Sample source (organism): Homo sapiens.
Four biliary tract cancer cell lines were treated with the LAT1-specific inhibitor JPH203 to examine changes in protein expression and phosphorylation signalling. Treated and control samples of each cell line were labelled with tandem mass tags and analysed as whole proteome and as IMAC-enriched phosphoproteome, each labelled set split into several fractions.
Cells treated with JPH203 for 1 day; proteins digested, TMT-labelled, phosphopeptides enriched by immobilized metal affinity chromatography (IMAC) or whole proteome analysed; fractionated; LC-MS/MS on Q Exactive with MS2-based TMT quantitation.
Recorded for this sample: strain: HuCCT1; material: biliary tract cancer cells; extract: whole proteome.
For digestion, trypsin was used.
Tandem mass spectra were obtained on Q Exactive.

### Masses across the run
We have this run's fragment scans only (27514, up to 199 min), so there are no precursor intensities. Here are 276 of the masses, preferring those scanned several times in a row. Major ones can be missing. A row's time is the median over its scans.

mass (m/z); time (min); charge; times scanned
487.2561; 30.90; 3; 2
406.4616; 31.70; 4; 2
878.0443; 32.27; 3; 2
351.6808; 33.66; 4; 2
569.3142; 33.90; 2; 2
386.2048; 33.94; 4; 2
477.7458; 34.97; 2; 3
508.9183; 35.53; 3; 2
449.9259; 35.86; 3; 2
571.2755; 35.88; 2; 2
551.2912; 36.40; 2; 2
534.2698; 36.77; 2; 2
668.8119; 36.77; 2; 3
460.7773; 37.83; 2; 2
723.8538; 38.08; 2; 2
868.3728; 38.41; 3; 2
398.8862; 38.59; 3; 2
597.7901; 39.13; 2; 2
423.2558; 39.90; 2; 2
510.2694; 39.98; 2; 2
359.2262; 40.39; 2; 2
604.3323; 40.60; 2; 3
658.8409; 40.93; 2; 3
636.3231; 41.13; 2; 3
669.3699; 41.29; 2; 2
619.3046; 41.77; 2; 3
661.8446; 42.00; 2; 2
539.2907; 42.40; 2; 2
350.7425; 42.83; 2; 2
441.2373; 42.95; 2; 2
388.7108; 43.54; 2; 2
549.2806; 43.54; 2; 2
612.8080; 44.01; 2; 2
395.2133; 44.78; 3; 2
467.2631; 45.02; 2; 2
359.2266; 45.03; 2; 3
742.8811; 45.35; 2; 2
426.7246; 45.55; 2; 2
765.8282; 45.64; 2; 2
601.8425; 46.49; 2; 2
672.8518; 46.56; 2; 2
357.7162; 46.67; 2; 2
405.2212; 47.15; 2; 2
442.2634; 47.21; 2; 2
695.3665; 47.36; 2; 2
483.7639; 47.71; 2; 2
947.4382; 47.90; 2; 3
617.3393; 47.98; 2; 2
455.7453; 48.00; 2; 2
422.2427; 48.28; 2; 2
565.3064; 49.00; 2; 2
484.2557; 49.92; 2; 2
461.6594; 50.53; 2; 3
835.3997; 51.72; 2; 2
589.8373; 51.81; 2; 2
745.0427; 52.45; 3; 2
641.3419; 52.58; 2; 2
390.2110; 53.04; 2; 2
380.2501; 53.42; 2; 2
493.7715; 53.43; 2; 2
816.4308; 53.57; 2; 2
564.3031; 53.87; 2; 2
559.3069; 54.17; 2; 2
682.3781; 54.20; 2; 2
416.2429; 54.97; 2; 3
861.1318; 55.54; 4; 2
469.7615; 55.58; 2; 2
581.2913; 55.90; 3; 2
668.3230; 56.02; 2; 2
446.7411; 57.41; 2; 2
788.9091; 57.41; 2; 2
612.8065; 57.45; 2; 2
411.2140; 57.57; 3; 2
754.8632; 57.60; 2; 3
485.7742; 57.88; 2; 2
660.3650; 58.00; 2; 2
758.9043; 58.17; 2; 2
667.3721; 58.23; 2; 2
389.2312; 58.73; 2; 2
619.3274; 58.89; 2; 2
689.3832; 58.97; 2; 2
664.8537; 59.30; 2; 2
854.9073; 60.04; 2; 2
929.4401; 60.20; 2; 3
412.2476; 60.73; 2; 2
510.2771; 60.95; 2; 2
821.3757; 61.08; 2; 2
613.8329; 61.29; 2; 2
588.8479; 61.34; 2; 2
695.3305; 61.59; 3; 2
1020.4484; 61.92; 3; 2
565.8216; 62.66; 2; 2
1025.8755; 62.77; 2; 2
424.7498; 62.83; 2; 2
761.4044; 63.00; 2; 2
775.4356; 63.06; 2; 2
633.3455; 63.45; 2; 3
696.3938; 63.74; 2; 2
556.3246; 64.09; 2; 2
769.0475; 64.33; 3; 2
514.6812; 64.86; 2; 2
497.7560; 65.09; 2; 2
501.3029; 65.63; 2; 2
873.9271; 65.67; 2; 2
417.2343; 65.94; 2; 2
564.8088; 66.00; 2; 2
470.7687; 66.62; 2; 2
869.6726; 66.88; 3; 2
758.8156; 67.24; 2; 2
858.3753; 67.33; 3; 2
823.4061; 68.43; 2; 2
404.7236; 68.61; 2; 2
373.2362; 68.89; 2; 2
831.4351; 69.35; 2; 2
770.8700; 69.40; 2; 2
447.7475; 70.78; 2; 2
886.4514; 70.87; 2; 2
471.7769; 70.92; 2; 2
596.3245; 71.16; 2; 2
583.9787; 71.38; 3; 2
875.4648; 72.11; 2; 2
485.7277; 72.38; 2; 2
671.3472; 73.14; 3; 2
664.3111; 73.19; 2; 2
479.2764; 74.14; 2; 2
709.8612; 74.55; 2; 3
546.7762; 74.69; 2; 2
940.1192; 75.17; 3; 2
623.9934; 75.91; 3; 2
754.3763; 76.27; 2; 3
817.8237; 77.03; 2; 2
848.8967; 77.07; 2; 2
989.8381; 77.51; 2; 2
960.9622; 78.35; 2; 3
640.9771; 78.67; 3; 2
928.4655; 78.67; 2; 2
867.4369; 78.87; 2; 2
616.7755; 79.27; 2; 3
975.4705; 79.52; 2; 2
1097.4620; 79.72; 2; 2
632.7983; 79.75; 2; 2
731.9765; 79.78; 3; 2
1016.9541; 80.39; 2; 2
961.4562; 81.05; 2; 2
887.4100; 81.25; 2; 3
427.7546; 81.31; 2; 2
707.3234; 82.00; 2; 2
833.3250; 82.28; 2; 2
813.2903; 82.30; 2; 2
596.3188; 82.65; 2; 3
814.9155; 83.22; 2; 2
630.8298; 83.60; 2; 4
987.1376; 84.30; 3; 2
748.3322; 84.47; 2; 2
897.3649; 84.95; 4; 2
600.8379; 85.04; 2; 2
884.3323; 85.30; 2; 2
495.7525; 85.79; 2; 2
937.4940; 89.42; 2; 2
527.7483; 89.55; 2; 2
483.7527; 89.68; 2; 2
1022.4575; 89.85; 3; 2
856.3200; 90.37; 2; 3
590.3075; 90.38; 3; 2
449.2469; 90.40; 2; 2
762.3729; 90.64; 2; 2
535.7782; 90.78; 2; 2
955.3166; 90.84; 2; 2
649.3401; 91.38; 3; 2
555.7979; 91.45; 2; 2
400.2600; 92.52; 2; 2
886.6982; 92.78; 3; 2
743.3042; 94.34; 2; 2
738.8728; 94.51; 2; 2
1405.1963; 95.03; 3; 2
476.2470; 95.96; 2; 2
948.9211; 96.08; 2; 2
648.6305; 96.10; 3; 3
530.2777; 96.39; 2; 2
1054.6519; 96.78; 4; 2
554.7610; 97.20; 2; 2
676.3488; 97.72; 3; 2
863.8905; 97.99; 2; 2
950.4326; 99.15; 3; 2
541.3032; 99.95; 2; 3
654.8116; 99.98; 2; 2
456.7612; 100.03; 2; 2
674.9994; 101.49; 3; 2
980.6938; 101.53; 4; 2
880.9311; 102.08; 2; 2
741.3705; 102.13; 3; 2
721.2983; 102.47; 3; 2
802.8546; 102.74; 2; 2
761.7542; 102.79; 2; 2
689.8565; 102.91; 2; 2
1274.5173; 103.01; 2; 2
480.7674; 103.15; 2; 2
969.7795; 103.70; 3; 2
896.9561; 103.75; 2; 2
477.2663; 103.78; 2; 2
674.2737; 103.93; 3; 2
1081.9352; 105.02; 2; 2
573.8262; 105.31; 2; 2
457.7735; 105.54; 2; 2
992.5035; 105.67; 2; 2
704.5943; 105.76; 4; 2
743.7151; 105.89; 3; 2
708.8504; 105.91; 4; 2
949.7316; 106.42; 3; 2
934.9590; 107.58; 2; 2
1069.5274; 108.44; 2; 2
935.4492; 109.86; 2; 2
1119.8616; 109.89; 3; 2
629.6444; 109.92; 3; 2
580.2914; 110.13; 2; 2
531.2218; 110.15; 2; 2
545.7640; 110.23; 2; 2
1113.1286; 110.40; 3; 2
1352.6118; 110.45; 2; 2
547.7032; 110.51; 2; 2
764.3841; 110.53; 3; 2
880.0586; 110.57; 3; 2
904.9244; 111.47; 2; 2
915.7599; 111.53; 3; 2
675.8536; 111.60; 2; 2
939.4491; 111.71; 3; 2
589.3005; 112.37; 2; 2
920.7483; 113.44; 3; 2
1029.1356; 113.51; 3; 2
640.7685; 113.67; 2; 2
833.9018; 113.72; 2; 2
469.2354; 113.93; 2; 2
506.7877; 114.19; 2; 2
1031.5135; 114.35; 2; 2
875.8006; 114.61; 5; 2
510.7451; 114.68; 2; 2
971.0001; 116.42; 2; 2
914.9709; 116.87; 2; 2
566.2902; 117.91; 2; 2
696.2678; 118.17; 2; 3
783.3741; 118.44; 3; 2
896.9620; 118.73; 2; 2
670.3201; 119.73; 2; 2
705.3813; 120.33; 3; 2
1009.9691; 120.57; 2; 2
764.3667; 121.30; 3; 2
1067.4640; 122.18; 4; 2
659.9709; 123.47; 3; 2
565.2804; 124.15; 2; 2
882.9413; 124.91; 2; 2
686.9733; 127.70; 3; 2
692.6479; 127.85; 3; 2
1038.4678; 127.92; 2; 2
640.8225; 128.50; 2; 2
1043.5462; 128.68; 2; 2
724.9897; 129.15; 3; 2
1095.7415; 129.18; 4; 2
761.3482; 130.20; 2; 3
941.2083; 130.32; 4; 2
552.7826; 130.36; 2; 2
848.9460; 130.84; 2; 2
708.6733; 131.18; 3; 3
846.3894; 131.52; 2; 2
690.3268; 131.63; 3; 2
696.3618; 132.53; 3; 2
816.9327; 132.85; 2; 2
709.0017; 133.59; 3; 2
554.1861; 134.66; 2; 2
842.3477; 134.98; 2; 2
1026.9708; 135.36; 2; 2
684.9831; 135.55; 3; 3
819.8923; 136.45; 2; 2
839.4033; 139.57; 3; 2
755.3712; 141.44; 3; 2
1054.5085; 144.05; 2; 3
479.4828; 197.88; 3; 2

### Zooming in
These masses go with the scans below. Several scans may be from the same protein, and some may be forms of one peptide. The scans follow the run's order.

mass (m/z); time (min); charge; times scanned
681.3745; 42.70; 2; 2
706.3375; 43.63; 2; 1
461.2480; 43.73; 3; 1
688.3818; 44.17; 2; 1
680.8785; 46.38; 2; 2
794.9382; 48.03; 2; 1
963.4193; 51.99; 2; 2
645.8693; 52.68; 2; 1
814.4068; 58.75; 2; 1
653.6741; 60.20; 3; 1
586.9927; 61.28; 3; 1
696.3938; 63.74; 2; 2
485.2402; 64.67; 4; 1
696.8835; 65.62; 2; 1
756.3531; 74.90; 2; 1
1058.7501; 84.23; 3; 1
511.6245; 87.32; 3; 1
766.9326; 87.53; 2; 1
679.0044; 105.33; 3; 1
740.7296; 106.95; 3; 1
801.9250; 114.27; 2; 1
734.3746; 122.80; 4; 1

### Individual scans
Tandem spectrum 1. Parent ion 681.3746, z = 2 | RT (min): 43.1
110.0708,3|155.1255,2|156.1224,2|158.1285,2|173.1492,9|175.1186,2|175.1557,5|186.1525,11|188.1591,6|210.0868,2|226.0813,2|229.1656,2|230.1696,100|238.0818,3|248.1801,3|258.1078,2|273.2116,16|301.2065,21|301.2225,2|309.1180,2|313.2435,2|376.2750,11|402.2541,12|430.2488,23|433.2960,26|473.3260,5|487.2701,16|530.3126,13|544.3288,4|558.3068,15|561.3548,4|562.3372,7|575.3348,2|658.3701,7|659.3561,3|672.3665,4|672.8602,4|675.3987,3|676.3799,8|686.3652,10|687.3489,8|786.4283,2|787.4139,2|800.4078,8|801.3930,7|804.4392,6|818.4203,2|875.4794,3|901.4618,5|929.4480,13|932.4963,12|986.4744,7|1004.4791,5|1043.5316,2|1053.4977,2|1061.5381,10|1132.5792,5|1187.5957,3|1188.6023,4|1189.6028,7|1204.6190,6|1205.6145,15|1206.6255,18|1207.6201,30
Leading candidate: [TMT6plex]-AEGAQNQ[Deamidated]GK[TMT6plex]
Confidence: tentative, 60%
Runners-up: [TMT6plex]-AEGAQN[Deamidated]QGK[TMT6plex] [speculative, 25%]; [TMT6plex]-AEGAQ[Deamidated]NQGK[TMT6plex] [speculative, 10%]
Fragment assignments, taking the likeliest candidate: {"cleaved tag": 230.1696, "internal EGA": 258.1078, "a1": 273.2116, "b1": 301.2065, "y1": 376.2750, "a2": 402.2541, "b2": 430.2488, "y2": 433.2960, "b3": 487.2701, "a4": 530.3126, "y3-H2O": 544.3288, "b4": 558.3068, "y3": 562.3372, "y4-H2O": 658.3701, "y4-NH3": 659.3561, "precursor-H2O^2": 672.3665, "precursor-NH3^2": 672.8602, "y4": 676.3799, "b5": 686.3652, "y5-NH3": 787.4139, "b6": 800.4078, "y5": 804.4392, "y6": 875.4794, "b7": 929.4480, "y7": 932.4963, "b8": 986.4744, "y8-H2O": 1043.5316, "y8": 1061.5381}

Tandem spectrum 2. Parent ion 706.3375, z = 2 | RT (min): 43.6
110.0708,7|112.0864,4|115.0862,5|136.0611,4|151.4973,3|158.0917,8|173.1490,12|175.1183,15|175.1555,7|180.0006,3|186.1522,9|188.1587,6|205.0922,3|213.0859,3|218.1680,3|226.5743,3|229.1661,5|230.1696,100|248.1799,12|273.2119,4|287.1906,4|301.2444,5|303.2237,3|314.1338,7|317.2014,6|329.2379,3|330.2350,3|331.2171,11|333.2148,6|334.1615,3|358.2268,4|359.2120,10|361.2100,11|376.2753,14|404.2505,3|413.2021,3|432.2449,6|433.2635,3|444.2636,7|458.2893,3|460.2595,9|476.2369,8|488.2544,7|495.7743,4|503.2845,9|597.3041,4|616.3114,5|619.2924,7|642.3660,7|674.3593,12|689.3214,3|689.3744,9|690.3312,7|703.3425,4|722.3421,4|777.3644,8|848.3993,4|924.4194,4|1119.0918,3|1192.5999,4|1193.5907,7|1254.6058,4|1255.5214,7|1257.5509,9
Leading candidate: [TMT6plex]-Q[Deamidated]EMASASSSQR
Confidence: firm, 98%
Runners-up: none close
Fragment assignments: {"R-NH3 immonium": 112.0864, "y1-NH3": 158.0917, "y1": 175.1183, "cleaved tag": 230.1696, "a1": 331.2171, "b1": 359.2120, "a2": 460.2595, "b2": 488.2544, "b3": 619.2924, "b4": 690.3312, "y7": 722.3421, "b5": 777.3644, "b6": 848.3993, "y9": 924.4194}

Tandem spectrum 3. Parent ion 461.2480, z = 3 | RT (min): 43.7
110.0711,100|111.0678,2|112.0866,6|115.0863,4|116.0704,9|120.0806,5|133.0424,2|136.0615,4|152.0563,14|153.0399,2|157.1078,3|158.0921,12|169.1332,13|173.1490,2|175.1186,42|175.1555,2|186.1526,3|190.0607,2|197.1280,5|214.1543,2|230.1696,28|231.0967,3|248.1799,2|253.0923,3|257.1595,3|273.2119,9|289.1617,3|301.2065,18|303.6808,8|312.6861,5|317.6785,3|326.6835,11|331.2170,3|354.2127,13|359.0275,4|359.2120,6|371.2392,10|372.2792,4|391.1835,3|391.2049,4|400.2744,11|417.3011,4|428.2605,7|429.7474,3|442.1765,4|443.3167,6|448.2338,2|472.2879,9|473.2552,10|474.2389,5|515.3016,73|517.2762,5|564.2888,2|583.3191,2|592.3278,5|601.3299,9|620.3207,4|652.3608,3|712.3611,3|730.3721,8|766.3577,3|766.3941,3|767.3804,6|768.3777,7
Leading candidate: [TMT6plex]-AVDHEETPVR
Confidence: firm, 99%
Runners-up: none close
Fragment assignments: {"H immonium": 110.0711, "R-NH3 immonium": 112.0866, "y1-H2O": 157.1078, "y1-NH3": 158.0921, "internal PV-CO": 169.1332, "y1": 175.1186, "internal PV": 197.1280, "cleaved tag": 230.1696, "internal ET": 231.0967, "internal DH": 253.0923, "y2-NH3": 257.1595, "a1": 273.2119, "b1": 301.2065, "b4-H2O^2": 317.6785, "b4^2": 326.6835, "y3-NH3": 354.2127, "y3": 371.2392, "a2": 372.2792, "b5^2": 391.2049, "b2": 400.2744, "y4": 472.2879, "b3": 515.3016, "y5-H2O": 583.3191, "y5": 601.3299, "b4": 652.3608, "y6-H2O": 712.3611, "y6": 730.3721}

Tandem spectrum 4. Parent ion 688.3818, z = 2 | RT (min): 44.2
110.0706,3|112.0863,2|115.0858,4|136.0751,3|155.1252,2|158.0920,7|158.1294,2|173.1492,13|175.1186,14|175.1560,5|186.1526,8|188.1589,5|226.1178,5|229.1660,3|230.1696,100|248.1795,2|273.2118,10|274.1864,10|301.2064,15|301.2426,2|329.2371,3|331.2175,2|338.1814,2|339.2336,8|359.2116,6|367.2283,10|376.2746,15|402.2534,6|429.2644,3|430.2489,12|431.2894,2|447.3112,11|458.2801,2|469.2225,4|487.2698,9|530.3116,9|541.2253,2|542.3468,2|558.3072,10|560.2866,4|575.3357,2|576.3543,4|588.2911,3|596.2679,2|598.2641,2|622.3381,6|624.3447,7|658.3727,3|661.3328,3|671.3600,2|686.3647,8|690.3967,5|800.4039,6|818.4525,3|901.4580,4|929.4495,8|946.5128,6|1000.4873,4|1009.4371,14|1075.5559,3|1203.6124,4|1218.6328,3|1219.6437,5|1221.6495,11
Leading candidate: [TMT6plex]-AEGAQNQ[Deamidated]AK[TMT6plex]
Confidence: firm, 99%
Runners-up: none close
Fragment assignments: {"cleaved tag": 230.1696, "a1": 273.2118, "b1": 301.2064, "y1": 376.2746, "a2": 402.2534, "b2": 430.2489, "y2": 447.3112, "b3": 487.2698, "a4": 530.3116, "b4": 558.3072, "y3": 576.3543, "a5": 658.3727, "b5": 686.3647, "y4": 690.3967, "b6": 800.4039, "y5": 818.4525, "a7": 901.4580, "b7": 929.4495, "y7": 946.5128, "b8": 1000.4873, "y8": 1075.5559}

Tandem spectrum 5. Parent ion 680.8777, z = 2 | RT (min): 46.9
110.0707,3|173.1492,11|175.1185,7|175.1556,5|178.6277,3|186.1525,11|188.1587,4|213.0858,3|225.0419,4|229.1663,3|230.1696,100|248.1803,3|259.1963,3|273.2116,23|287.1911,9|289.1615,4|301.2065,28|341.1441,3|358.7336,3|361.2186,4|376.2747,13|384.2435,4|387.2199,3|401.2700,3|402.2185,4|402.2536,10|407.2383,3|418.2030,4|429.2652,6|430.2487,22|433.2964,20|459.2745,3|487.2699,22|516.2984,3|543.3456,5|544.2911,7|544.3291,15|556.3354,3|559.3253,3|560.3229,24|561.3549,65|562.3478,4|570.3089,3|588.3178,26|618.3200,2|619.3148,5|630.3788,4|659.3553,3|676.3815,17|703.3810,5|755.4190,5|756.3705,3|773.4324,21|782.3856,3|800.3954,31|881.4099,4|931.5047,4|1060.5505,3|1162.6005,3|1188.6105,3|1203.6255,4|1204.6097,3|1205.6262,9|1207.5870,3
Leading candidate: [TMT6plex]-AEGTPN[Deamidated]QGK[TMT6plex]
Confidence: firm, 99%
Runners-up: none close
Fragment assignments: {"internal PN[Deamidated]": 213.0858, "cleaved tag": 230.1696, "a1": 273.2116, "b1": 301.2065, "internal PN[Deamidated]Q": 341.1441, "y1": 376.2747, "y5^2": 387.2199, "a2": 402.2536, "b2": 430.2487, "y2": 433.2964, "a3": 459.2745, "b3": 487.2699, "y3-H2O": 543.3456, "y3-NH3": 544.3291, "a4": 560.3229, "y3": 561.3549, "b4-H2O": 570.3089, "b4": 588.3178, "y4-NH3": 659.3553, "y4": 676.3815, "y5": 773.4324, "b6-H2O": 782.3856, "b6": 800.3954, "y7": 931.5047, "y8": 1060.5505}

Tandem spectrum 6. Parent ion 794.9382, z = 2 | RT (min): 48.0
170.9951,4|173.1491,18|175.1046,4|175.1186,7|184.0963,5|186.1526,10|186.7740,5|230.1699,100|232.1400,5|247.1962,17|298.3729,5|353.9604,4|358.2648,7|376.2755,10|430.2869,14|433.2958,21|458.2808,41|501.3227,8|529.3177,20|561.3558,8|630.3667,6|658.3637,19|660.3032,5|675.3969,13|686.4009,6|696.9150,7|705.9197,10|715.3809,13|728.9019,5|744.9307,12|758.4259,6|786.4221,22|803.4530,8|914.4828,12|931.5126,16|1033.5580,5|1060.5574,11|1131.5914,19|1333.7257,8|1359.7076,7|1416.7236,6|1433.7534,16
Leading candidate: [TMT6plex]-K[Succinyl]AEGAQNQGK[TMT6plex]
Confidence: good, 90%
Runners-up: none close
Fragment assignments: {"cleaved tag": 230.1699, "y1-H2O": 358.2648, "y1": 376.2755, "a1": 430.2869, "y2": 433.2958, "b1": 458.2808, "a2": 501.3227, "b2": 529.3177, "y3": 561.3558, "a3": 630.3667, "b3": 658.3637, "y4": 675.3969, "b4": 715.3809, "a5": 758.4259, "b5": 786.4221, "y5": 803.4530, "b6": 914.4828, "y7": 931.5126, "y8": 1060.5574, "y9": 1131.5914}

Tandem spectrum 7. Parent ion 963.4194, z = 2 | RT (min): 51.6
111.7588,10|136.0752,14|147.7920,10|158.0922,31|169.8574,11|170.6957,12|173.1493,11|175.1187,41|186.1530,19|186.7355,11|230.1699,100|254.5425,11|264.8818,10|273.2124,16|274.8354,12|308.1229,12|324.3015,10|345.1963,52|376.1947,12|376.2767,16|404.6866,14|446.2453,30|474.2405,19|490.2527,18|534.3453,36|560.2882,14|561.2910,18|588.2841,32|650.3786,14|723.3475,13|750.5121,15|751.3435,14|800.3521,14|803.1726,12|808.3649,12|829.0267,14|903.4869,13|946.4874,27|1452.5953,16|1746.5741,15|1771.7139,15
Leading candidate: [TMT6plex]-N[Deamidated]Q[Deamidated]GGYGGSSSSSSYGSGR
Confidence: good, 90%
Runners-up: none close
Fragment assignments: {"Y immonium": 136.0752, "y1-NH3": 158.0922, "y1": 175.1187, "cleaved tag": 230.1699, "internal SYG": 308.1229, "b1": 345.1963, "y4": 376.1947, "a2": 446.2453, "b2": 474.2405, "a4": 560.2882, "b4": 588.2841, "a5": 723.3475, "b5": 751.3435, "y8": 800.3521, "b6": 808.3649, "y16": 1452.5953}

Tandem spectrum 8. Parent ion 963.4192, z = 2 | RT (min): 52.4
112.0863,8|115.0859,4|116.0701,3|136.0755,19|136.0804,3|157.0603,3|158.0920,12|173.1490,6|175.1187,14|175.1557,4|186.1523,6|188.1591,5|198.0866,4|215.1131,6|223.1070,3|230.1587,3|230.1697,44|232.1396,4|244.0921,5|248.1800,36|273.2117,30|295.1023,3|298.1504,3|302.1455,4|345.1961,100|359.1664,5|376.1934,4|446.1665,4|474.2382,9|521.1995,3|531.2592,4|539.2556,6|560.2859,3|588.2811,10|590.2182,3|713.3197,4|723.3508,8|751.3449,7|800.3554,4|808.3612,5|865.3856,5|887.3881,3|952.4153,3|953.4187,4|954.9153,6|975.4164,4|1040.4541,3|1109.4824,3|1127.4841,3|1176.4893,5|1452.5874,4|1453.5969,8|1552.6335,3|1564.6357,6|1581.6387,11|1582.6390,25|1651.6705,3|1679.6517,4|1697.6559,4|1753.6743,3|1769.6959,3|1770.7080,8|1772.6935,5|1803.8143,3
The same precursor as scan 7. Shared peaks include scan 7's b2, b4, b5, b6, y1, y4, y8 and y16.
Leading candidate: [TMT6plex]-N[Deamidated]Q[Deamidated]GGYGGSSSSSSYGSGR
Confidence: firm, 99%
Runners-up: none close
Fragment assignments: {"R-NH3 immonium": 112.0863, "Y immonium": 136.0755, "y1-NH3": 158.0920, "y1": 175.1187, "y2-NH3": 215.1131, "cleaved tag": 230.1697, "y2": 232.1396, "internal Q[Deamidated]GG": 244.0921, "y3-NH3": 302.1455, "b1": 345.1961, "y4-NH3": 359.1664, "y4": 376.1934, "b2": 474.2382, "b3": 531.2592, "y5": 539.2556, "a4": 560.2859, "b4": 588.2811, "y7": 713.3197, "a5": 723.3508, "b5": 751.3449, "y8": 800.3554, "b6": 808.3612, "b7": 865.3856, "y9": 887.3881, "b8": 952.4153, "b8 13C": 953.4187, "y16": 1452.5874, "y17": 1581.6387}

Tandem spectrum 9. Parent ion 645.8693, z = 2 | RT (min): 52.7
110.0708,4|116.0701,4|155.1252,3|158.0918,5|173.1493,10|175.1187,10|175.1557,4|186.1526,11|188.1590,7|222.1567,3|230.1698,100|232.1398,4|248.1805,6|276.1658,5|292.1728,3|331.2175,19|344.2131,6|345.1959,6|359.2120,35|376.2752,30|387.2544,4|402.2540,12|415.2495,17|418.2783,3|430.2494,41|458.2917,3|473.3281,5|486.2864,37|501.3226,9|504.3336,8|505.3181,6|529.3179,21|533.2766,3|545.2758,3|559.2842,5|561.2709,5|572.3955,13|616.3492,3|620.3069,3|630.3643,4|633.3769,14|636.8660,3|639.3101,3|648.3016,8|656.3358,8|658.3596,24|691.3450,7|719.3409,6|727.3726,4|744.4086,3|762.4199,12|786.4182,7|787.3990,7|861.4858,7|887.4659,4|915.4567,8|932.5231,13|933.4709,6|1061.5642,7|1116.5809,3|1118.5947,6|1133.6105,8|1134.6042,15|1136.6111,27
Leading candidate: [TMT6plex]-EAVEQQ[Deamidated]K[TMT6plex]
Confidence: good, 85%
Runners-up: [TMT6plex]-EAVEQ[Deamidated]QK[TMT6plex] [speculative, 15%]
Fragment assignments, taking the likeliest candidate: {"cleaved tag": 230.1698, "a1": 331.2175, "b1": 359.2120, "y1": 376.2752, "a2": 402.2540, "b2": 430.2494, "a3": 501.3226, "y2": 505.3181, "b3": 529.3179, "y3-NH3": 616.3492, "a4": 630.3643, "y3": 633.3769, "precursor-H2O^2": 636.8660, "b4": 658.3596, "y4-H2O": 744.4086, "y4": 762.4199, "b5": 786.4182, "y5": 861.4858, "a6": 887.4659, "b6": 915.4567, "y6": 932.5231}

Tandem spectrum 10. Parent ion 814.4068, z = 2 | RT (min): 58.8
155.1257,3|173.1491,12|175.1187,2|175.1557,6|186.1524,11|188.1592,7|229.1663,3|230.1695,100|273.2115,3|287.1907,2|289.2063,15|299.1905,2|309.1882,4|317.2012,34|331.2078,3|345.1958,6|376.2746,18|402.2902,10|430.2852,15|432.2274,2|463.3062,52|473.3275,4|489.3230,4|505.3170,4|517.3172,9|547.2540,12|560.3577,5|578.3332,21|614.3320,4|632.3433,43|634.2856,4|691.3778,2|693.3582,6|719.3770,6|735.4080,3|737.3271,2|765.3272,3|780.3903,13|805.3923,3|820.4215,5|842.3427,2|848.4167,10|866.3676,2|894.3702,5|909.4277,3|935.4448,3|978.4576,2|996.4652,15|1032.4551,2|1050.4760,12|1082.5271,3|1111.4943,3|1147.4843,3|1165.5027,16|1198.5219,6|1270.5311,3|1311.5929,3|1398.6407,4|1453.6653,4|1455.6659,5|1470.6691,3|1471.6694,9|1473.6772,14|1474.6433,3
Leading candidate: [TMT6plex]-SLSDSESDDSK[TMT6plex]
Confidence: firm, 99%
Runners-up: none close
Fragment assignments: {"cleaved tag": 230.1695, "a1": 289.2063, "b1": 317.2012, "y1": 376.2746, "a2": 402.2902, "b2": 430.2852, "y2": 463.3062, "a3": 489.3230, "b3": 517.3172, "y3": 578.3332, "b4-H2O": 614.3320, "b4": 632.3433, "a5": 691.3778, "y4": 693.3582, "b5": 719.3770, "y5": 780.3903, "precursor-H2O^2": 805.3923, "a6": 820.4215, "b6": 848.4167, "y6": 909.4277, "b7": 935.4448, "y7-H2O": 978.4576, "y7": 996.4652, "b8": 1050.4760, "y8": 1111.4943, "b9-H2O": 1147.4843, "b9": 1165.5027, "y9": 1198.5219}

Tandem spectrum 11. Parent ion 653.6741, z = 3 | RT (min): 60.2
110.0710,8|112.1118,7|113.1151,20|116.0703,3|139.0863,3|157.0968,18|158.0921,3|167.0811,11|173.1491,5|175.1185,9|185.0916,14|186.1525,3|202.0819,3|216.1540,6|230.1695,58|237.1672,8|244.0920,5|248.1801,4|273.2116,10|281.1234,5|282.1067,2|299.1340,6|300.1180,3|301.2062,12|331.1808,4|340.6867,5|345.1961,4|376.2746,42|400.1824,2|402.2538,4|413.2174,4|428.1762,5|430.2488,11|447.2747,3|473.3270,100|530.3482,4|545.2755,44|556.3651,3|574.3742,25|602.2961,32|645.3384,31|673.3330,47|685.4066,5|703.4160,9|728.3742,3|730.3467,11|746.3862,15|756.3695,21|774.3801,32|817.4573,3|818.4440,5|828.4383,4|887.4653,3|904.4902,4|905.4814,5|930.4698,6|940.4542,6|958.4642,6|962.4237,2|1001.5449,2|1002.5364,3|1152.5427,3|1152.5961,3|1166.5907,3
Leading candidate: [TMT6plex]-AEDGATPSPSNETPK[TMT6plex]
Confidence: firm, 99%
Runners-up: none close
Fragment assignments: {"internal PS-CO": 157.0968, "internal PS-H2O": 167.0811, "internal PS": 185.0916, "internal SN": 202.0819, "cleaved tag": 230.1695, "y2^2": 237.1672, "internal NE": 244.0920, "a1": 273.2116, "internal PSN-H2O": 281.1234, "internal PSN": 299.1340, "b1": 301.2062, "y1": 376.2746, "a2": 402.2538, "internal PSNE": 428.1762, "b2": 430.2488, "y2": 473.3270, "b3": 545.2755, "y3-H2O": 556.3651, "y3": 574.3742, "b4": 602.2961, "a5": 645.3384, "b5": 673.3330, "y4-H2O": 685.4066, "y4": 703.4160, "a6": 746.3862, "b6-H2O": 756.3695, "b6": 774.3801, "y5": 817.4573, "y6-NH3": 887.4653, "y6": 904.4902, "a8": 930.4698, "b8-H2O": 940.4542, "b8": 958.4642, "y7": 1001.5449}

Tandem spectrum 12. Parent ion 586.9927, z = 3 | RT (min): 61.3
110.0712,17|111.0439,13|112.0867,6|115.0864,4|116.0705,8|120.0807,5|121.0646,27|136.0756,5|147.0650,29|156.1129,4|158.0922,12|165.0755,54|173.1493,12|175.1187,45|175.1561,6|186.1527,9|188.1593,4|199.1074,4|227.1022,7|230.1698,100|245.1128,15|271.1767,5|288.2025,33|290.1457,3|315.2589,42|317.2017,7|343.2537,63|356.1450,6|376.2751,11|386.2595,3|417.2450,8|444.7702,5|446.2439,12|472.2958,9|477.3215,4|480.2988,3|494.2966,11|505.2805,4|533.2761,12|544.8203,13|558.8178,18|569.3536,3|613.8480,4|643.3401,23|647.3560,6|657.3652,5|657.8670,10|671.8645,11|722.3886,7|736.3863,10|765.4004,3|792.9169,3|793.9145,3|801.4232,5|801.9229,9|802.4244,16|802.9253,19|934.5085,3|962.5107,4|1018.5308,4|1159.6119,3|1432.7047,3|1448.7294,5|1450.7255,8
Leading candidate: [TMT6plex]-SESPK[TMT6plex]EPEQ[Deamidated]LR
Confidence: firm, 99%
Runners-up: none close
Fragment assignments: {"R-NH3 immonium": 112.0867, "y1-NH3": 158.0922, "y1": 175.1187, "cleaved tag": 230.1698, "y2-NH3": 271.1767, "y2": 288.2025, "b1": 317.2017, "internal EPE": 356.1450, "y3": 417.2450, "b2": 446.2439, "b5^2": 494.2966, "a3": 505.2805, "b3": 533.2761, "b6^2": 558.8178, "y8^2": 613.8480, "y5": 643.3401, "y9^2": 657.3652, "b8^2": 671.8645, "b9^2": 736.3863}

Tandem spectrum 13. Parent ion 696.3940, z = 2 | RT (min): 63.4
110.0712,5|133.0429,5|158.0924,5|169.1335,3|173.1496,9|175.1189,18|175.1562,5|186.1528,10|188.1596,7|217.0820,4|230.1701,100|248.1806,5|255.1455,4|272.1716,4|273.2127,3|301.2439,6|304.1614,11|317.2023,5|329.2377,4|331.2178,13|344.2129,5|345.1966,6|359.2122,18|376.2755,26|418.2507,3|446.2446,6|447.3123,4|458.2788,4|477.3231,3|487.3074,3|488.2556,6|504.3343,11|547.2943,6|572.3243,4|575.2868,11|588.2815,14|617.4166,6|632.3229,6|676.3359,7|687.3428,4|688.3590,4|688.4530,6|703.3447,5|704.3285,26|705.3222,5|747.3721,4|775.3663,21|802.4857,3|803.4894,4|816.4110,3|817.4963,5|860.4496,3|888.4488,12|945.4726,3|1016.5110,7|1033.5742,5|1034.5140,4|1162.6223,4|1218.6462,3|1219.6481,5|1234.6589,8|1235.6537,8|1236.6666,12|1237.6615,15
Leading candidate: [TMT6plex]-ESEEALQK[TMT6plex]
Confidence: firm, 99%
Runners-up: none close
Fragment assignments: {"cleaved tag": 230.1701, "a1": 331.2178, "b1": 359.2122, "y1": 376.2755, "a2": 418.2507, "b2": 446.2446, "y2-NH3": 487.3074, "y2": 504.3343, "a3": 547.2943, "b3": 575.2868, "y3": 617.4166, "a4": 676.3359, "y4": 688.4530, "b4": 704.3285, "a5": 747.3721, "b5": 775.3663, "y5": 817.4963, "a6": 860.4496, "b6": 888.4488, "b7": 1016.5110, "y7": 1033.5742}

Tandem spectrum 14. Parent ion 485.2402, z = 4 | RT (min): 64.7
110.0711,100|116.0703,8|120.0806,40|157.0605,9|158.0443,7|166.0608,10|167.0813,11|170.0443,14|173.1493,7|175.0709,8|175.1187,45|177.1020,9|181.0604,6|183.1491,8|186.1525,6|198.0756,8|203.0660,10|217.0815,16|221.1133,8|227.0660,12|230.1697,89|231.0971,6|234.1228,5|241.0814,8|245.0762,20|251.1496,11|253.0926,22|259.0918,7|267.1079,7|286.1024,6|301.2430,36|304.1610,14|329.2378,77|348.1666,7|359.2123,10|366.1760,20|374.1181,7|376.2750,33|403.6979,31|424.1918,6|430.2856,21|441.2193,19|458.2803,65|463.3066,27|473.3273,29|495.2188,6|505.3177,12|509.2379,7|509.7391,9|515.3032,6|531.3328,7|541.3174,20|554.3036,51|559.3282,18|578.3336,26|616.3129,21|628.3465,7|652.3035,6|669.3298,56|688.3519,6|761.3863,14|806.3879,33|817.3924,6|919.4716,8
Leading candidate: [TMT6plex]-VETSDEEIHDLHQ[Deamidated]R
Confidence: firm, 99%
Runners-up: none close
Fragment assignments: {"H immonium": 110.0711, "internal SD-CO": 175.0709, "y1": 175.1187, "internal SD": 203.0660, "internal DE-CO": 217.0815, "y3^2": 221.1133, "internal DE-H2O": 227.0660, "cleaved tag": 230.1697, "internal ET": 231.0971, "internal EE-H2O": 241.0814, "internal DE": 245.0762, "internal IH": 251.1496, "internal HD": 253.0926, "internal EE": 259.0918, "internal HQ[Deamidated]": 267.1079, "a1": 301.2430, "y2": 304.1610, "b1": 329.2378, "internal IHD": 366.1760, "internal DEE": 374.1181, "y6^2": 403.6979, "y3-NH3": 424.1918, "a2": 430.2856, "y3": 441.2193, "b2": 458.2803, "internal EIHD": 495.2188, "internal EEIH": 509.2379, "a3": 531.3328, "b3-H2O": 541.3174, "y4": 554.3036, "b3": 559.3282, "b4-H2O": 628.3465, "y5-NH3": 652.3035, "y5": 669.3298, "b5": 761.3863, "y6": 806.3879, "y7": 919.4716}

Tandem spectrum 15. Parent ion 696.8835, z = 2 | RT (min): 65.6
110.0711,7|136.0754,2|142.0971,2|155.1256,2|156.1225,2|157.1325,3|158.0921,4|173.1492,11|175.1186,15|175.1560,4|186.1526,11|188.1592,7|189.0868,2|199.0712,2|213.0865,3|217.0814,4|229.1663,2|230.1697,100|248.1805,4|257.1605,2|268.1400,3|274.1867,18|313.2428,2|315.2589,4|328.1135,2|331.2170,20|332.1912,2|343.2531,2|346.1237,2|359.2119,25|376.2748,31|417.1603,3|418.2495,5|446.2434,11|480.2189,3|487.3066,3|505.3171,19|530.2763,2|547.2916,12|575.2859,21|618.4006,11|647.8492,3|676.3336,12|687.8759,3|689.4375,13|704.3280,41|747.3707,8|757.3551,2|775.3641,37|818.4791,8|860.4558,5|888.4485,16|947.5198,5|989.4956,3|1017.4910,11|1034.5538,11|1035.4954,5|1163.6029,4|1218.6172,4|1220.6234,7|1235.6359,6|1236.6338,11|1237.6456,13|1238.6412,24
Relative to scan 13, the neutral mass is about 0.98 Da heavier. The peaks in common include scan 13's b1, b2, b3, b4, b5, b6 and y1. Moved by the same mass: that scan's b7 to 1017.4910, y2 to 505.3171, y3 to 618.4006, y4 to 689.4375, y5 to 818.4791.
Leading candidate: [TMT6plex]-ESEEALQ[Deamidated]K[TMT6plex]
Confidence: firm, 99%
Runners-up: none close
Fragment assignments: {"internal SE-CO": 189.0868, "internal SE-H2O": 199.0712, "internal SE": 217.0814, "cleaved tag": 230.1697, "internal SEE-H2O": 328.1135, "a1": 331.2170, "internal SEE": 346.1237, "b1": 359.2119, "y1": 376.2748, "internal SEEA": 417.1603, "a2": 418.2495, "b2": 446.2434, "y2-H2O": 487.3066, "y2": 505.3171, "a3": 547.2916, "b3": 575.2859, "y3": 618.4006, "a4": 676.3336, "precursor-H2O^2": 687.8759, "y4": 689.4375, "b4": 704.3280, "a5": 747.3707, "b5-H2O": 757.3551, "b5": 775.3641, "y5": 818.4791, "a6": 860.4558, "b6": 888.4485, "y6": 947.5198, "a7": 989.4956, "b7": 1017.4910, "y7": 1034.5538}

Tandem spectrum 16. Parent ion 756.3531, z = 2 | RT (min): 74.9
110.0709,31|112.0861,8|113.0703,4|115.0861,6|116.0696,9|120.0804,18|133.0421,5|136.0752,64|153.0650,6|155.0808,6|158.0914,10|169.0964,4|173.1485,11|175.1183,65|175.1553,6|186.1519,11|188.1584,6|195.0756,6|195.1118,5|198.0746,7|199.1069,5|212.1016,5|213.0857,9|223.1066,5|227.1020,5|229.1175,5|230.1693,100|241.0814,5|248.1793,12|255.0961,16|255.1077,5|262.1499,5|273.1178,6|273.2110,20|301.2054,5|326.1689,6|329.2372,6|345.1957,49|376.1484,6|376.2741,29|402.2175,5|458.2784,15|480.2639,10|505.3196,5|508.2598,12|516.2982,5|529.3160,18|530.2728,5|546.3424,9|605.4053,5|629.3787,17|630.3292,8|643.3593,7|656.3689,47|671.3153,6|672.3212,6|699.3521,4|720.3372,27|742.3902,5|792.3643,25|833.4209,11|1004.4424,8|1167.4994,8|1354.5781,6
Leading candidate: [TMT6plex]-DYPN[Deamidated]IC[Carbamidomethyl]AGTDR
Confidence: firm, 98%
Runners-up: none close
Fragment assignments: {"R-NH3 immonium": 112.0861, "C(cam) immonium": 133.0421, "Y immonium": 136.0752, "y1-NH3": 158.0914, "y1": 175.1183, "cleaved tag": 230.1693, "y2-NH3": 273.1178, "internal PN[Deamidated]I": 326.1689, "b1": 345.1957, "internal YPN[Deamidated]": 376.1484, "a2": 480.2639, "b2": 508.2598, "b4": 720.3372, "y7": 792.3643, "b5": 833.4209, "y9": 1004.4424, "y10": 1167.4994}

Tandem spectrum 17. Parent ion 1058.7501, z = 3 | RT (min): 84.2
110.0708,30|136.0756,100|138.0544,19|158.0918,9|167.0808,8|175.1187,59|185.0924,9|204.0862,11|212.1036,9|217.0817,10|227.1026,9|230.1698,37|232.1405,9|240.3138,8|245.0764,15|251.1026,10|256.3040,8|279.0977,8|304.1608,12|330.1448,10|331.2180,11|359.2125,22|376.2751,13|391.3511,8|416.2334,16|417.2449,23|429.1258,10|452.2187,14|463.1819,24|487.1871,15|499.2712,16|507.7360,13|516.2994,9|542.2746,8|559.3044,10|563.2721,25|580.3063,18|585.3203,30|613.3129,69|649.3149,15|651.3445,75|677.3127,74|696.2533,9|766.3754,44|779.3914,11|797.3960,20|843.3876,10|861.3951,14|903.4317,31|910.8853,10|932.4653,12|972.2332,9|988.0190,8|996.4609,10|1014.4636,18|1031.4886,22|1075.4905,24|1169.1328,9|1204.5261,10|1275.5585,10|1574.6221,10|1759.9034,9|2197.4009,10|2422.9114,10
Leading candidate: [TMT6plex]-EGM[Oxidation]NPSYDEYADS[Phospho]DEDQHDAYLER
Confidence: fair, 65%
Runners-up: [TMT6plex]-EGM[Oxidation]NPSY[Phospho]DEYADSDEDQHDAYLER [speculative, 15%]; [TMT6plex]-EGM[Oxidation]NPSYDEY[Phospho]ADSDEDQHDAYLER [speculative, 15%]
Fragment assignments, taking the likeliest candidate: {"H immonium": 110.0708, "Y immonium": 136.0756, "y1-NH3": 158.0918, "internal PS-H2O": 167.0808, "y1": 175.1187, "internal PS": 185.0924, "internal NP": 212.1036, "internal DE-CO": 217.0817, "cleaved tag": 230.1698, "internal DE": 245.0764, "internal SY": 251.1026, "internal YD": 279.0977, "y2": 304.1608, "a1": 331.2180, "b1": 359.2125, "b2": 416.2334, "y3": 417.2449, "y7^2": 452.2187, "internal PSYD": 463.1819, "b3-CH4SO": 499.2712, "y8-NH3^2": 507.7360, "b3": 563.2721, "y4": 580.3063, "b4-CH4SO": 613.3129, "a4": 649.3149, "y5": 651.3445, "b4": 677.3127, "y6": 766.3754, "b6-CH4SO": 797.3960, "b6-H2O": 843.3876, "b6": 861.3951, "y7": 903.4317, "y8-NH3": 1014.4636, "y8": 1031.4886, "b8-CH4SO": 1075.4905, "b9-CH4SO": 1204.5261, "y10": 1275.5585, "y13-H3PO4": 1574.6221}

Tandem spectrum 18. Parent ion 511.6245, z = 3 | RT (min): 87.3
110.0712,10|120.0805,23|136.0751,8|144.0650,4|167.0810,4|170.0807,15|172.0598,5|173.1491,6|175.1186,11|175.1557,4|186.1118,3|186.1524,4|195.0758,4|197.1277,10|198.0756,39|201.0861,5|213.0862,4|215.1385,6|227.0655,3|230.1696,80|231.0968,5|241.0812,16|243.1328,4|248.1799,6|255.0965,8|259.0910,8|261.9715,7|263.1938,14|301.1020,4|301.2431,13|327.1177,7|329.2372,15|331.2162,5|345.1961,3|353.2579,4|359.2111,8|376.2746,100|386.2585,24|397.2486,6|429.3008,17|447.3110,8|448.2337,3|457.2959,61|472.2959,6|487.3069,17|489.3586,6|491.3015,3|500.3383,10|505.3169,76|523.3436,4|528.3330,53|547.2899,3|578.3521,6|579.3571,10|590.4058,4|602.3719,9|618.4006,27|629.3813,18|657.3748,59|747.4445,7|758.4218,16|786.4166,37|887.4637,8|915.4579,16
Leading candidate: [TMT6plex]-VGAAEEELQ[Deamidated]K[TMT6plex]
Confidence: firm, 99%
Runners-up: none close
Fragment assignments: {"internal AE": 201.0861, "internal EL-CO": 215.1385, "cleaved tag": 230.1696, "internal EE-CO": 231.0968, "internal EE-H2O": 241.0812, "internal EL": 243.1328, "internal EE": 259.0910, "a1": 301.2431, "b1": 329.2372, "y1": 376.2746, "b2": 386.2585, "a3": 429.3008, "b3": 457.2959, "y2-H2O": 487.3069, "a4": 500.3383, "y2": 505.3169, "b4": 528.3330, "y3": 618.4006, "a5": 629.3813, "b5": 657.3748, "y4": 747.4445, "a6": 758.4218, "b6": 786.4166, "a7": 887.4637, "b7": 915.4579}

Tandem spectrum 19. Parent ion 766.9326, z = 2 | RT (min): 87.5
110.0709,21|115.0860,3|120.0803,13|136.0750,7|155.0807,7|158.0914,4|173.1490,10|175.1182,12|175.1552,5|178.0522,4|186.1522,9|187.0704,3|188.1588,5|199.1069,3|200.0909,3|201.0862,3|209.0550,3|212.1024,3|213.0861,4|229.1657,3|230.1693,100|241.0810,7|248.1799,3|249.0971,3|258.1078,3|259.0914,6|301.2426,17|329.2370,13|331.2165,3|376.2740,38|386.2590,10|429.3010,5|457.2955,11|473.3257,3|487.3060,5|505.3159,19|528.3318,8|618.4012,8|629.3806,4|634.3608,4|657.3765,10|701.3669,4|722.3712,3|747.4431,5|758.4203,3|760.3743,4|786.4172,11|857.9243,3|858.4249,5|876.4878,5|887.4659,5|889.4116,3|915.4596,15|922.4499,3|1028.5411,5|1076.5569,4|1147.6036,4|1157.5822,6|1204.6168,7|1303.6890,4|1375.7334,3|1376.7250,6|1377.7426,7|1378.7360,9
The same neutral mass as scan 18, at another charge and at about the same time. Shared peaks include scan 18's b4, b5, b6, b7, y1, y2, y3 and y4.
Leading candidate: [TMT6plex]-VGAAEEELQ[Deamidated]K[TMT6plex]
Confidence: firm, 99%
Runners-up: none close
Fragment assignments: {"cleaved tag": 230.1693, "a1": 301.2426, "b1": 329.2370, "y1": 376.2740, "b2": 386.2590, "a3": 429.3010, "b3": 457.2955, "y2-H2O": 487.3060, "y2": 505.3159, "b4": 528.3318, "y3": 618.4012, "a5": 629.3806, "b5": 657.3765, "y4": 747.4431, "precursor-NH3^2": 758.4203, "b6": 786.4172, "y5": 876.4878, "a7": 887.4659, "b7": 915.4596, "b8": 1028.5411, "y7": 1076.5569, "y8": 1147.6036, "b9": 1157.5822, "y9": 1204.6168}

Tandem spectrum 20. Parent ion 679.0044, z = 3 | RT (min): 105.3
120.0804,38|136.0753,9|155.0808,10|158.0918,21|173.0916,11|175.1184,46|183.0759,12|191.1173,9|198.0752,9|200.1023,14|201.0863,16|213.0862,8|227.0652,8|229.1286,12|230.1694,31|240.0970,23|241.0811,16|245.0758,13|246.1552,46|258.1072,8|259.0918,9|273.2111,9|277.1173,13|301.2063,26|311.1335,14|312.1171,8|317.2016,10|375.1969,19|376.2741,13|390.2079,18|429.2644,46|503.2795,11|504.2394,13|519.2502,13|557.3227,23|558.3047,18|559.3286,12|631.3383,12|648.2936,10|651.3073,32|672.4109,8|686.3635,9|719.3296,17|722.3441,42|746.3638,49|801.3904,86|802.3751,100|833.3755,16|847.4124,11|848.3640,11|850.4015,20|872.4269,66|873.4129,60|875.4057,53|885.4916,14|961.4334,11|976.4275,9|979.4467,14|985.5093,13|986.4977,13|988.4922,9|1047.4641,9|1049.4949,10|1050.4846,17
Leading candidate: [TMT6plex]-AQQEDALAQ[Deamidated]QAFEEAR
Confidence: good, 95%
Runners-up: none close
Fragment assignments: {"F immonium": 120.0804, "y1-NH3": 158.0918, "internal AQ[Deamidated]-CO": 173.0916, "y1": 175.1184, "internal QA": 200.1023, "internal AQ[Deamidated]": 201.0863, "internal ED-H2O": 227.0652, "y2-NH3": 229.1286, "cleaved tag": 230.1694, "internal QE-H2O": 240.0970, "internal EE-H2O": 241.0811, "internal ED": 245.0758, "y2": 246.1552, "internal QE": 258.1072, "internal EE": 259.0918, "a1": 273.2111, "internal FE": 277.1173, "b1": 301.2063, "y3": 375.1969, "b2": 429.2644, "y4": 504.2394, "b3": 557.3227, "y5": 651.3073, "b4": 686.3635, "y6": 722.3441, "b5": 801.3904, "y7-NH3": 833.3755, "y7": 850.4015, "b6": 872.4269, "y8-H2O": 961.4334, "y8": 979.4467, "b7": 985.5093, "y9": 1050.4846}

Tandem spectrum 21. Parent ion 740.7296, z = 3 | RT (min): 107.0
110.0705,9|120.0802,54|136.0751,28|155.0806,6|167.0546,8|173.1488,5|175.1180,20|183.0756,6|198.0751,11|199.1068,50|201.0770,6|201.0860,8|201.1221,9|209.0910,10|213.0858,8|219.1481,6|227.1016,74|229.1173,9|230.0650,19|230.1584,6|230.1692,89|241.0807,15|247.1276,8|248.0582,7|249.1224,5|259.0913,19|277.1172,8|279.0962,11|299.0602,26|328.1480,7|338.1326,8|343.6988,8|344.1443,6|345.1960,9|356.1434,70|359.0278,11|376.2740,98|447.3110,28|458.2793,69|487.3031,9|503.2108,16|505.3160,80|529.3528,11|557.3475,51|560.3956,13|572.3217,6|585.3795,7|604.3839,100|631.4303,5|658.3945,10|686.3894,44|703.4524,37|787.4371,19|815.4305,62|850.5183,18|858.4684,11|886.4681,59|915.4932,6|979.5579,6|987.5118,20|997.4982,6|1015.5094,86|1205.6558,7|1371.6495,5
Leading candidate: [TMT6plex]-K[Succinyl]VEEAEPEEFVVEK[TMT6plex]
Confidence: good, 90%
Runners-up: none close
Fragment assignments: {"F immonium": 120.0802, "internal EA-H2O": 183.0756, "internal EP-CO": 199.1068, "internal EA": 201.0860, "internal VE-CO": 201.1221, "internal EP-H2O": 209.0910, "internal EP": 227.1016, "internal VE": 229.1173, "cleaved tag": 230.1692, "internal EE-H2O": 241.0807, "internal EF-CO": 249.1224, "internal EE": 259.0913, "internal EF": 277.1172, "internal EPE-H2O": 338.1326, "b3^2": 343.6988, "internal EPE": 356.1434, "y1": 376.2740, "b1": 458.2793, "y2-H2O": 487.3031, "internal PEEF": 503.2108, "y2": 505.3160, "a2": 529.3528, "b2": 557.3475, "y3": 604.3839, "a3": 658.3945, "b3": 686.3894, "y4": 703.4524, "a4": 787.4371, "b4": 815.4305, "y5": 850.5183, "a5": 858.4684, "b5": 886.4681, "y6": 979.5579, "a6": 987.5118, "b6-H2O": 997.4982, "b6": 1015.5094, "y8": 1205.6558}

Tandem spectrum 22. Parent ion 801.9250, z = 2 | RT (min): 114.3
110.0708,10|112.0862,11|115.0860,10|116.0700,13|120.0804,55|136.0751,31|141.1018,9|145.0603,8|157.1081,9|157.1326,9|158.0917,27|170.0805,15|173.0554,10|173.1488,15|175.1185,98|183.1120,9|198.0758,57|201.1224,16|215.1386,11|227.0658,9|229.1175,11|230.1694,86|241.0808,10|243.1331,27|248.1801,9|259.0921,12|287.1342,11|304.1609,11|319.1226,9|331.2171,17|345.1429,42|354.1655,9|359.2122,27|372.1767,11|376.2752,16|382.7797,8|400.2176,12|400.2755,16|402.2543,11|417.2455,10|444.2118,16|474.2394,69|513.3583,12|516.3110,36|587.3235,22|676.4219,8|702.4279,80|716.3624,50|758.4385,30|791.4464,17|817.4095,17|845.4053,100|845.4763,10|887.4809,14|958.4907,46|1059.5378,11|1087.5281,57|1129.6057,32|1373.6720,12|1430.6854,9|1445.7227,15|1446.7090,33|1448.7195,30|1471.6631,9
Leading candidate: [TMT6plex]-EDLEELEVLER
Confidence: firm, 99%
Runners-up: none close
Fragment assignments: {"R-NH3 immonium": 112.0862, "y1-H2O": 157.1081, "y1-NH3": 158.0917, "y1": 175.1185, "internal DL-CO": 201.1224, "internal LE-CO": 215.1386, "internal DL": 229.1175, "cleaved tag": 230.1694, "internal EE-H2O": 241.0808, "internal LE": 243.1331, "internal EE": 259.0921, "y2-NH3": 287.1342, "y2": 304.1609, "a1": 331.2171, "internal LEE-H2O": 354.1655, "b1": 359.2122, "internal LEE": 372.1767, "y3-NH3": 400.2176, "y3": 417.2455, "b2": 474.2394, "y4": 516.3110, "b3": 587.3235, "b4": 716.3624, "y6": 758.4385, "a5": 817.4095, "b5": 845.4053, "y7": 887.4809, "b6": 958.4907, "a7": 1059.5378, "b7": 1087.5281, "y9": 1129.6057}

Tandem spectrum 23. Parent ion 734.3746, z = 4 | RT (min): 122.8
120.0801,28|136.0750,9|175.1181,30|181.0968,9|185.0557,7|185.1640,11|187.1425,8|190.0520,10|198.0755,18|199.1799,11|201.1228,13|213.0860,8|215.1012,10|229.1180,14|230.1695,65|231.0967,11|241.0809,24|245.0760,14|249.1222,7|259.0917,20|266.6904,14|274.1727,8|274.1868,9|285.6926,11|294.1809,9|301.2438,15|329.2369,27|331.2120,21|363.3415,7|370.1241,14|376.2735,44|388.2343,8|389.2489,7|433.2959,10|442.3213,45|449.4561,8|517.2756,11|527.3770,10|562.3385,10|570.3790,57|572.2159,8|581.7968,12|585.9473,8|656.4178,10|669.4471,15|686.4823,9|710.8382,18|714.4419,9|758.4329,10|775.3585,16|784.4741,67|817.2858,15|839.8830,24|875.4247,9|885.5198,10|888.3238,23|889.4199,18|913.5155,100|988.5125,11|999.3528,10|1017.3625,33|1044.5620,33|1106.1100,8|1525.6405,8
Leading candidate: [TMT6plex]-VIQVDEMIVEEEEEEENERK[TMT6plex]
Confidence: firm, 99%
Runners-up: none close
Fragment assignments: {"internal VE-CO": 201.1228, "internal VD": 215.1012, "internal VE": 229.1180, "cleaved tag": 230.1695, "internal EE-CO": 231.0967, "internal EE-H2O": 241.0809, "internal DE": 245.0760, "internal EE": 259.0917, "y2^2": 266.6904, "a1": 301.2438, "b1": 329.2369, "y3^2": 331.2120, "y1": 376.2735, "y4^2": 388.2343, "b2": 442.3213, "y6^2": 517.2756, "b3": 570.3790, "y7^2": 581.7968, "b4": 669.4471, "y9^2": 710.8382, "y4-NH3": 758.4329, "y10^2": 775.3585, "b5": 784.4741, "y11^2": 839.8830, "a6": 885.5198, "y12^2": 889.4199, "b6": 913.5155, "b7": 1044.5620}

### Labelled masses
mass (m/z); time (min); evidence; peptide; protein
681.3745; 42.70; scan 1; [TMT6plex]-AEGAQNQ[Deamidated]GK[TMT6plex] (site uncertain); RRBP1
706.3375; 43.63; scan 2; [TMT6plex]-Q[Deamidated]EMASASSSQR; HNRNPA1 (or a close relative)
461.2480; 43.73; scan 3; [TMT6plex]-AVDHEETPVR; DCBLD2
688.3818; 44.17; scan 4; [TMT6plex]-AEGAQNQ[Deamidated]AK[TMT6plex]; RRBP1
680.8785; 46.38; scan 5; [TMT6plex]-AEGTPN[Deamidated]QGK[TMT6plex]; RRBP1
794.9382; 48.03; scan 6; [TMT6plex]-K[Succinyl]AEGAQNQGK[TMT6plex]; RRBP1
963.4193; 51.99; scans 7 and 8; [TMT6plex]-N[Deamidated]Q[Deamidated]GGYGGSSSSSSYGSGR; HNRNPA1 (or a close relative)
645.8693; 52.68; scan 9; [TMT6plex]-EAVEQQ[Deamidated]K[TMT6plex] (site uncertain); RRBP1
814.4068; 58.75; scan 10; [TMT6plex]-SLSDSESDDSK[TMT6plex]; CBX3
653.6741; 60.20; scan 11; [TMT6plex]-AEDGATPSPSNETPK[TMT6plex]; MARCKS
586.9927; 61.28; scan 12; [TMT6plex]-SESPK[TMT6plex]EPEQ[Deamidated]LR; HNRNPA1 (or a close relative)
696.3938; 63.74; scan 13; [TMT6plex]-ESEEALQK[TMT6plex]; RRBP1
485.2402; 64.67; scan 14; [TMT6plex]-VETSDEEIHDLHQ[Deamidated]R; EPHX1
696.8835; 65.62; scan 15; [TMT6plex]-ESEEALQ[Deamidated]K[TMT6plex]; RRBP1
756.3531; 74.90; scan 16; [TMT6plex]-DYPN[Deamidated]IC[Carbamidomethyl]AGTDR; UPP1
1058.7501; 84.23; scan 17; [TMT6plex]-EGM[Oxidation]NPSYDEYADS[Phospho]DEDQHDAYLER (site uncertain); SSRP1
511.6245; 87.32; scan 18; [TMT6plex]-VGAAEEELQ[Deamidated]K[TMT6plex]; RRBP1
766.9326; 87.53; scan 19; [TMT6plex]-VGAAEEELQ[Deamidated]K[TMT6plex]; RRBP1
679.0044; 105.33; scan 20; [TMT6plex]-AQQEDALAQ[Deamidated]QAFEEAR; CBFB
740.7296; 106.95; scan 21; [TMT6plex]-K[Succinyl]VEEAEPEEFVVEK[TMT6plex]; CBX3
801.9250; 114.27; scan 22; [TMT6plex]-EDLEELEVLER; RTN4
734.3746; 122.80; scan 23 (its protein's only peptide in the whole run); [TMT6plex]-VIQVDEMIVEEEEEEENERK[TMT6plex]; CDCA8 (rests on one peptide)

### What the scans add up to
- Scans 1, 4, 5, 6, 9, 13, 15, 18 and 19: 7 peptides of Ribosome-binding protein 1 (RRBP1, Q9P2E9). These scans cover residues 222-230, 261-270, 292-300, 875-882, 1008-1014 and 1160-1169 of its 1410 residues.
- Scans 2, 7, 8 and 12: 3 peptides of Heterogeneous nuclear ribonucleoprotein A1 (HNRNPA1, P09651). These scans cover residues 4-14, 184-194 and 353-370 of its 372 residues. Each could also come from a close relative.
- Scans 10 and 21: 2 peptides of Chromobox protein homolog 3 (CBX3, Q13185). These scans cover residues 21-34 and 93-103 of its 183 residues.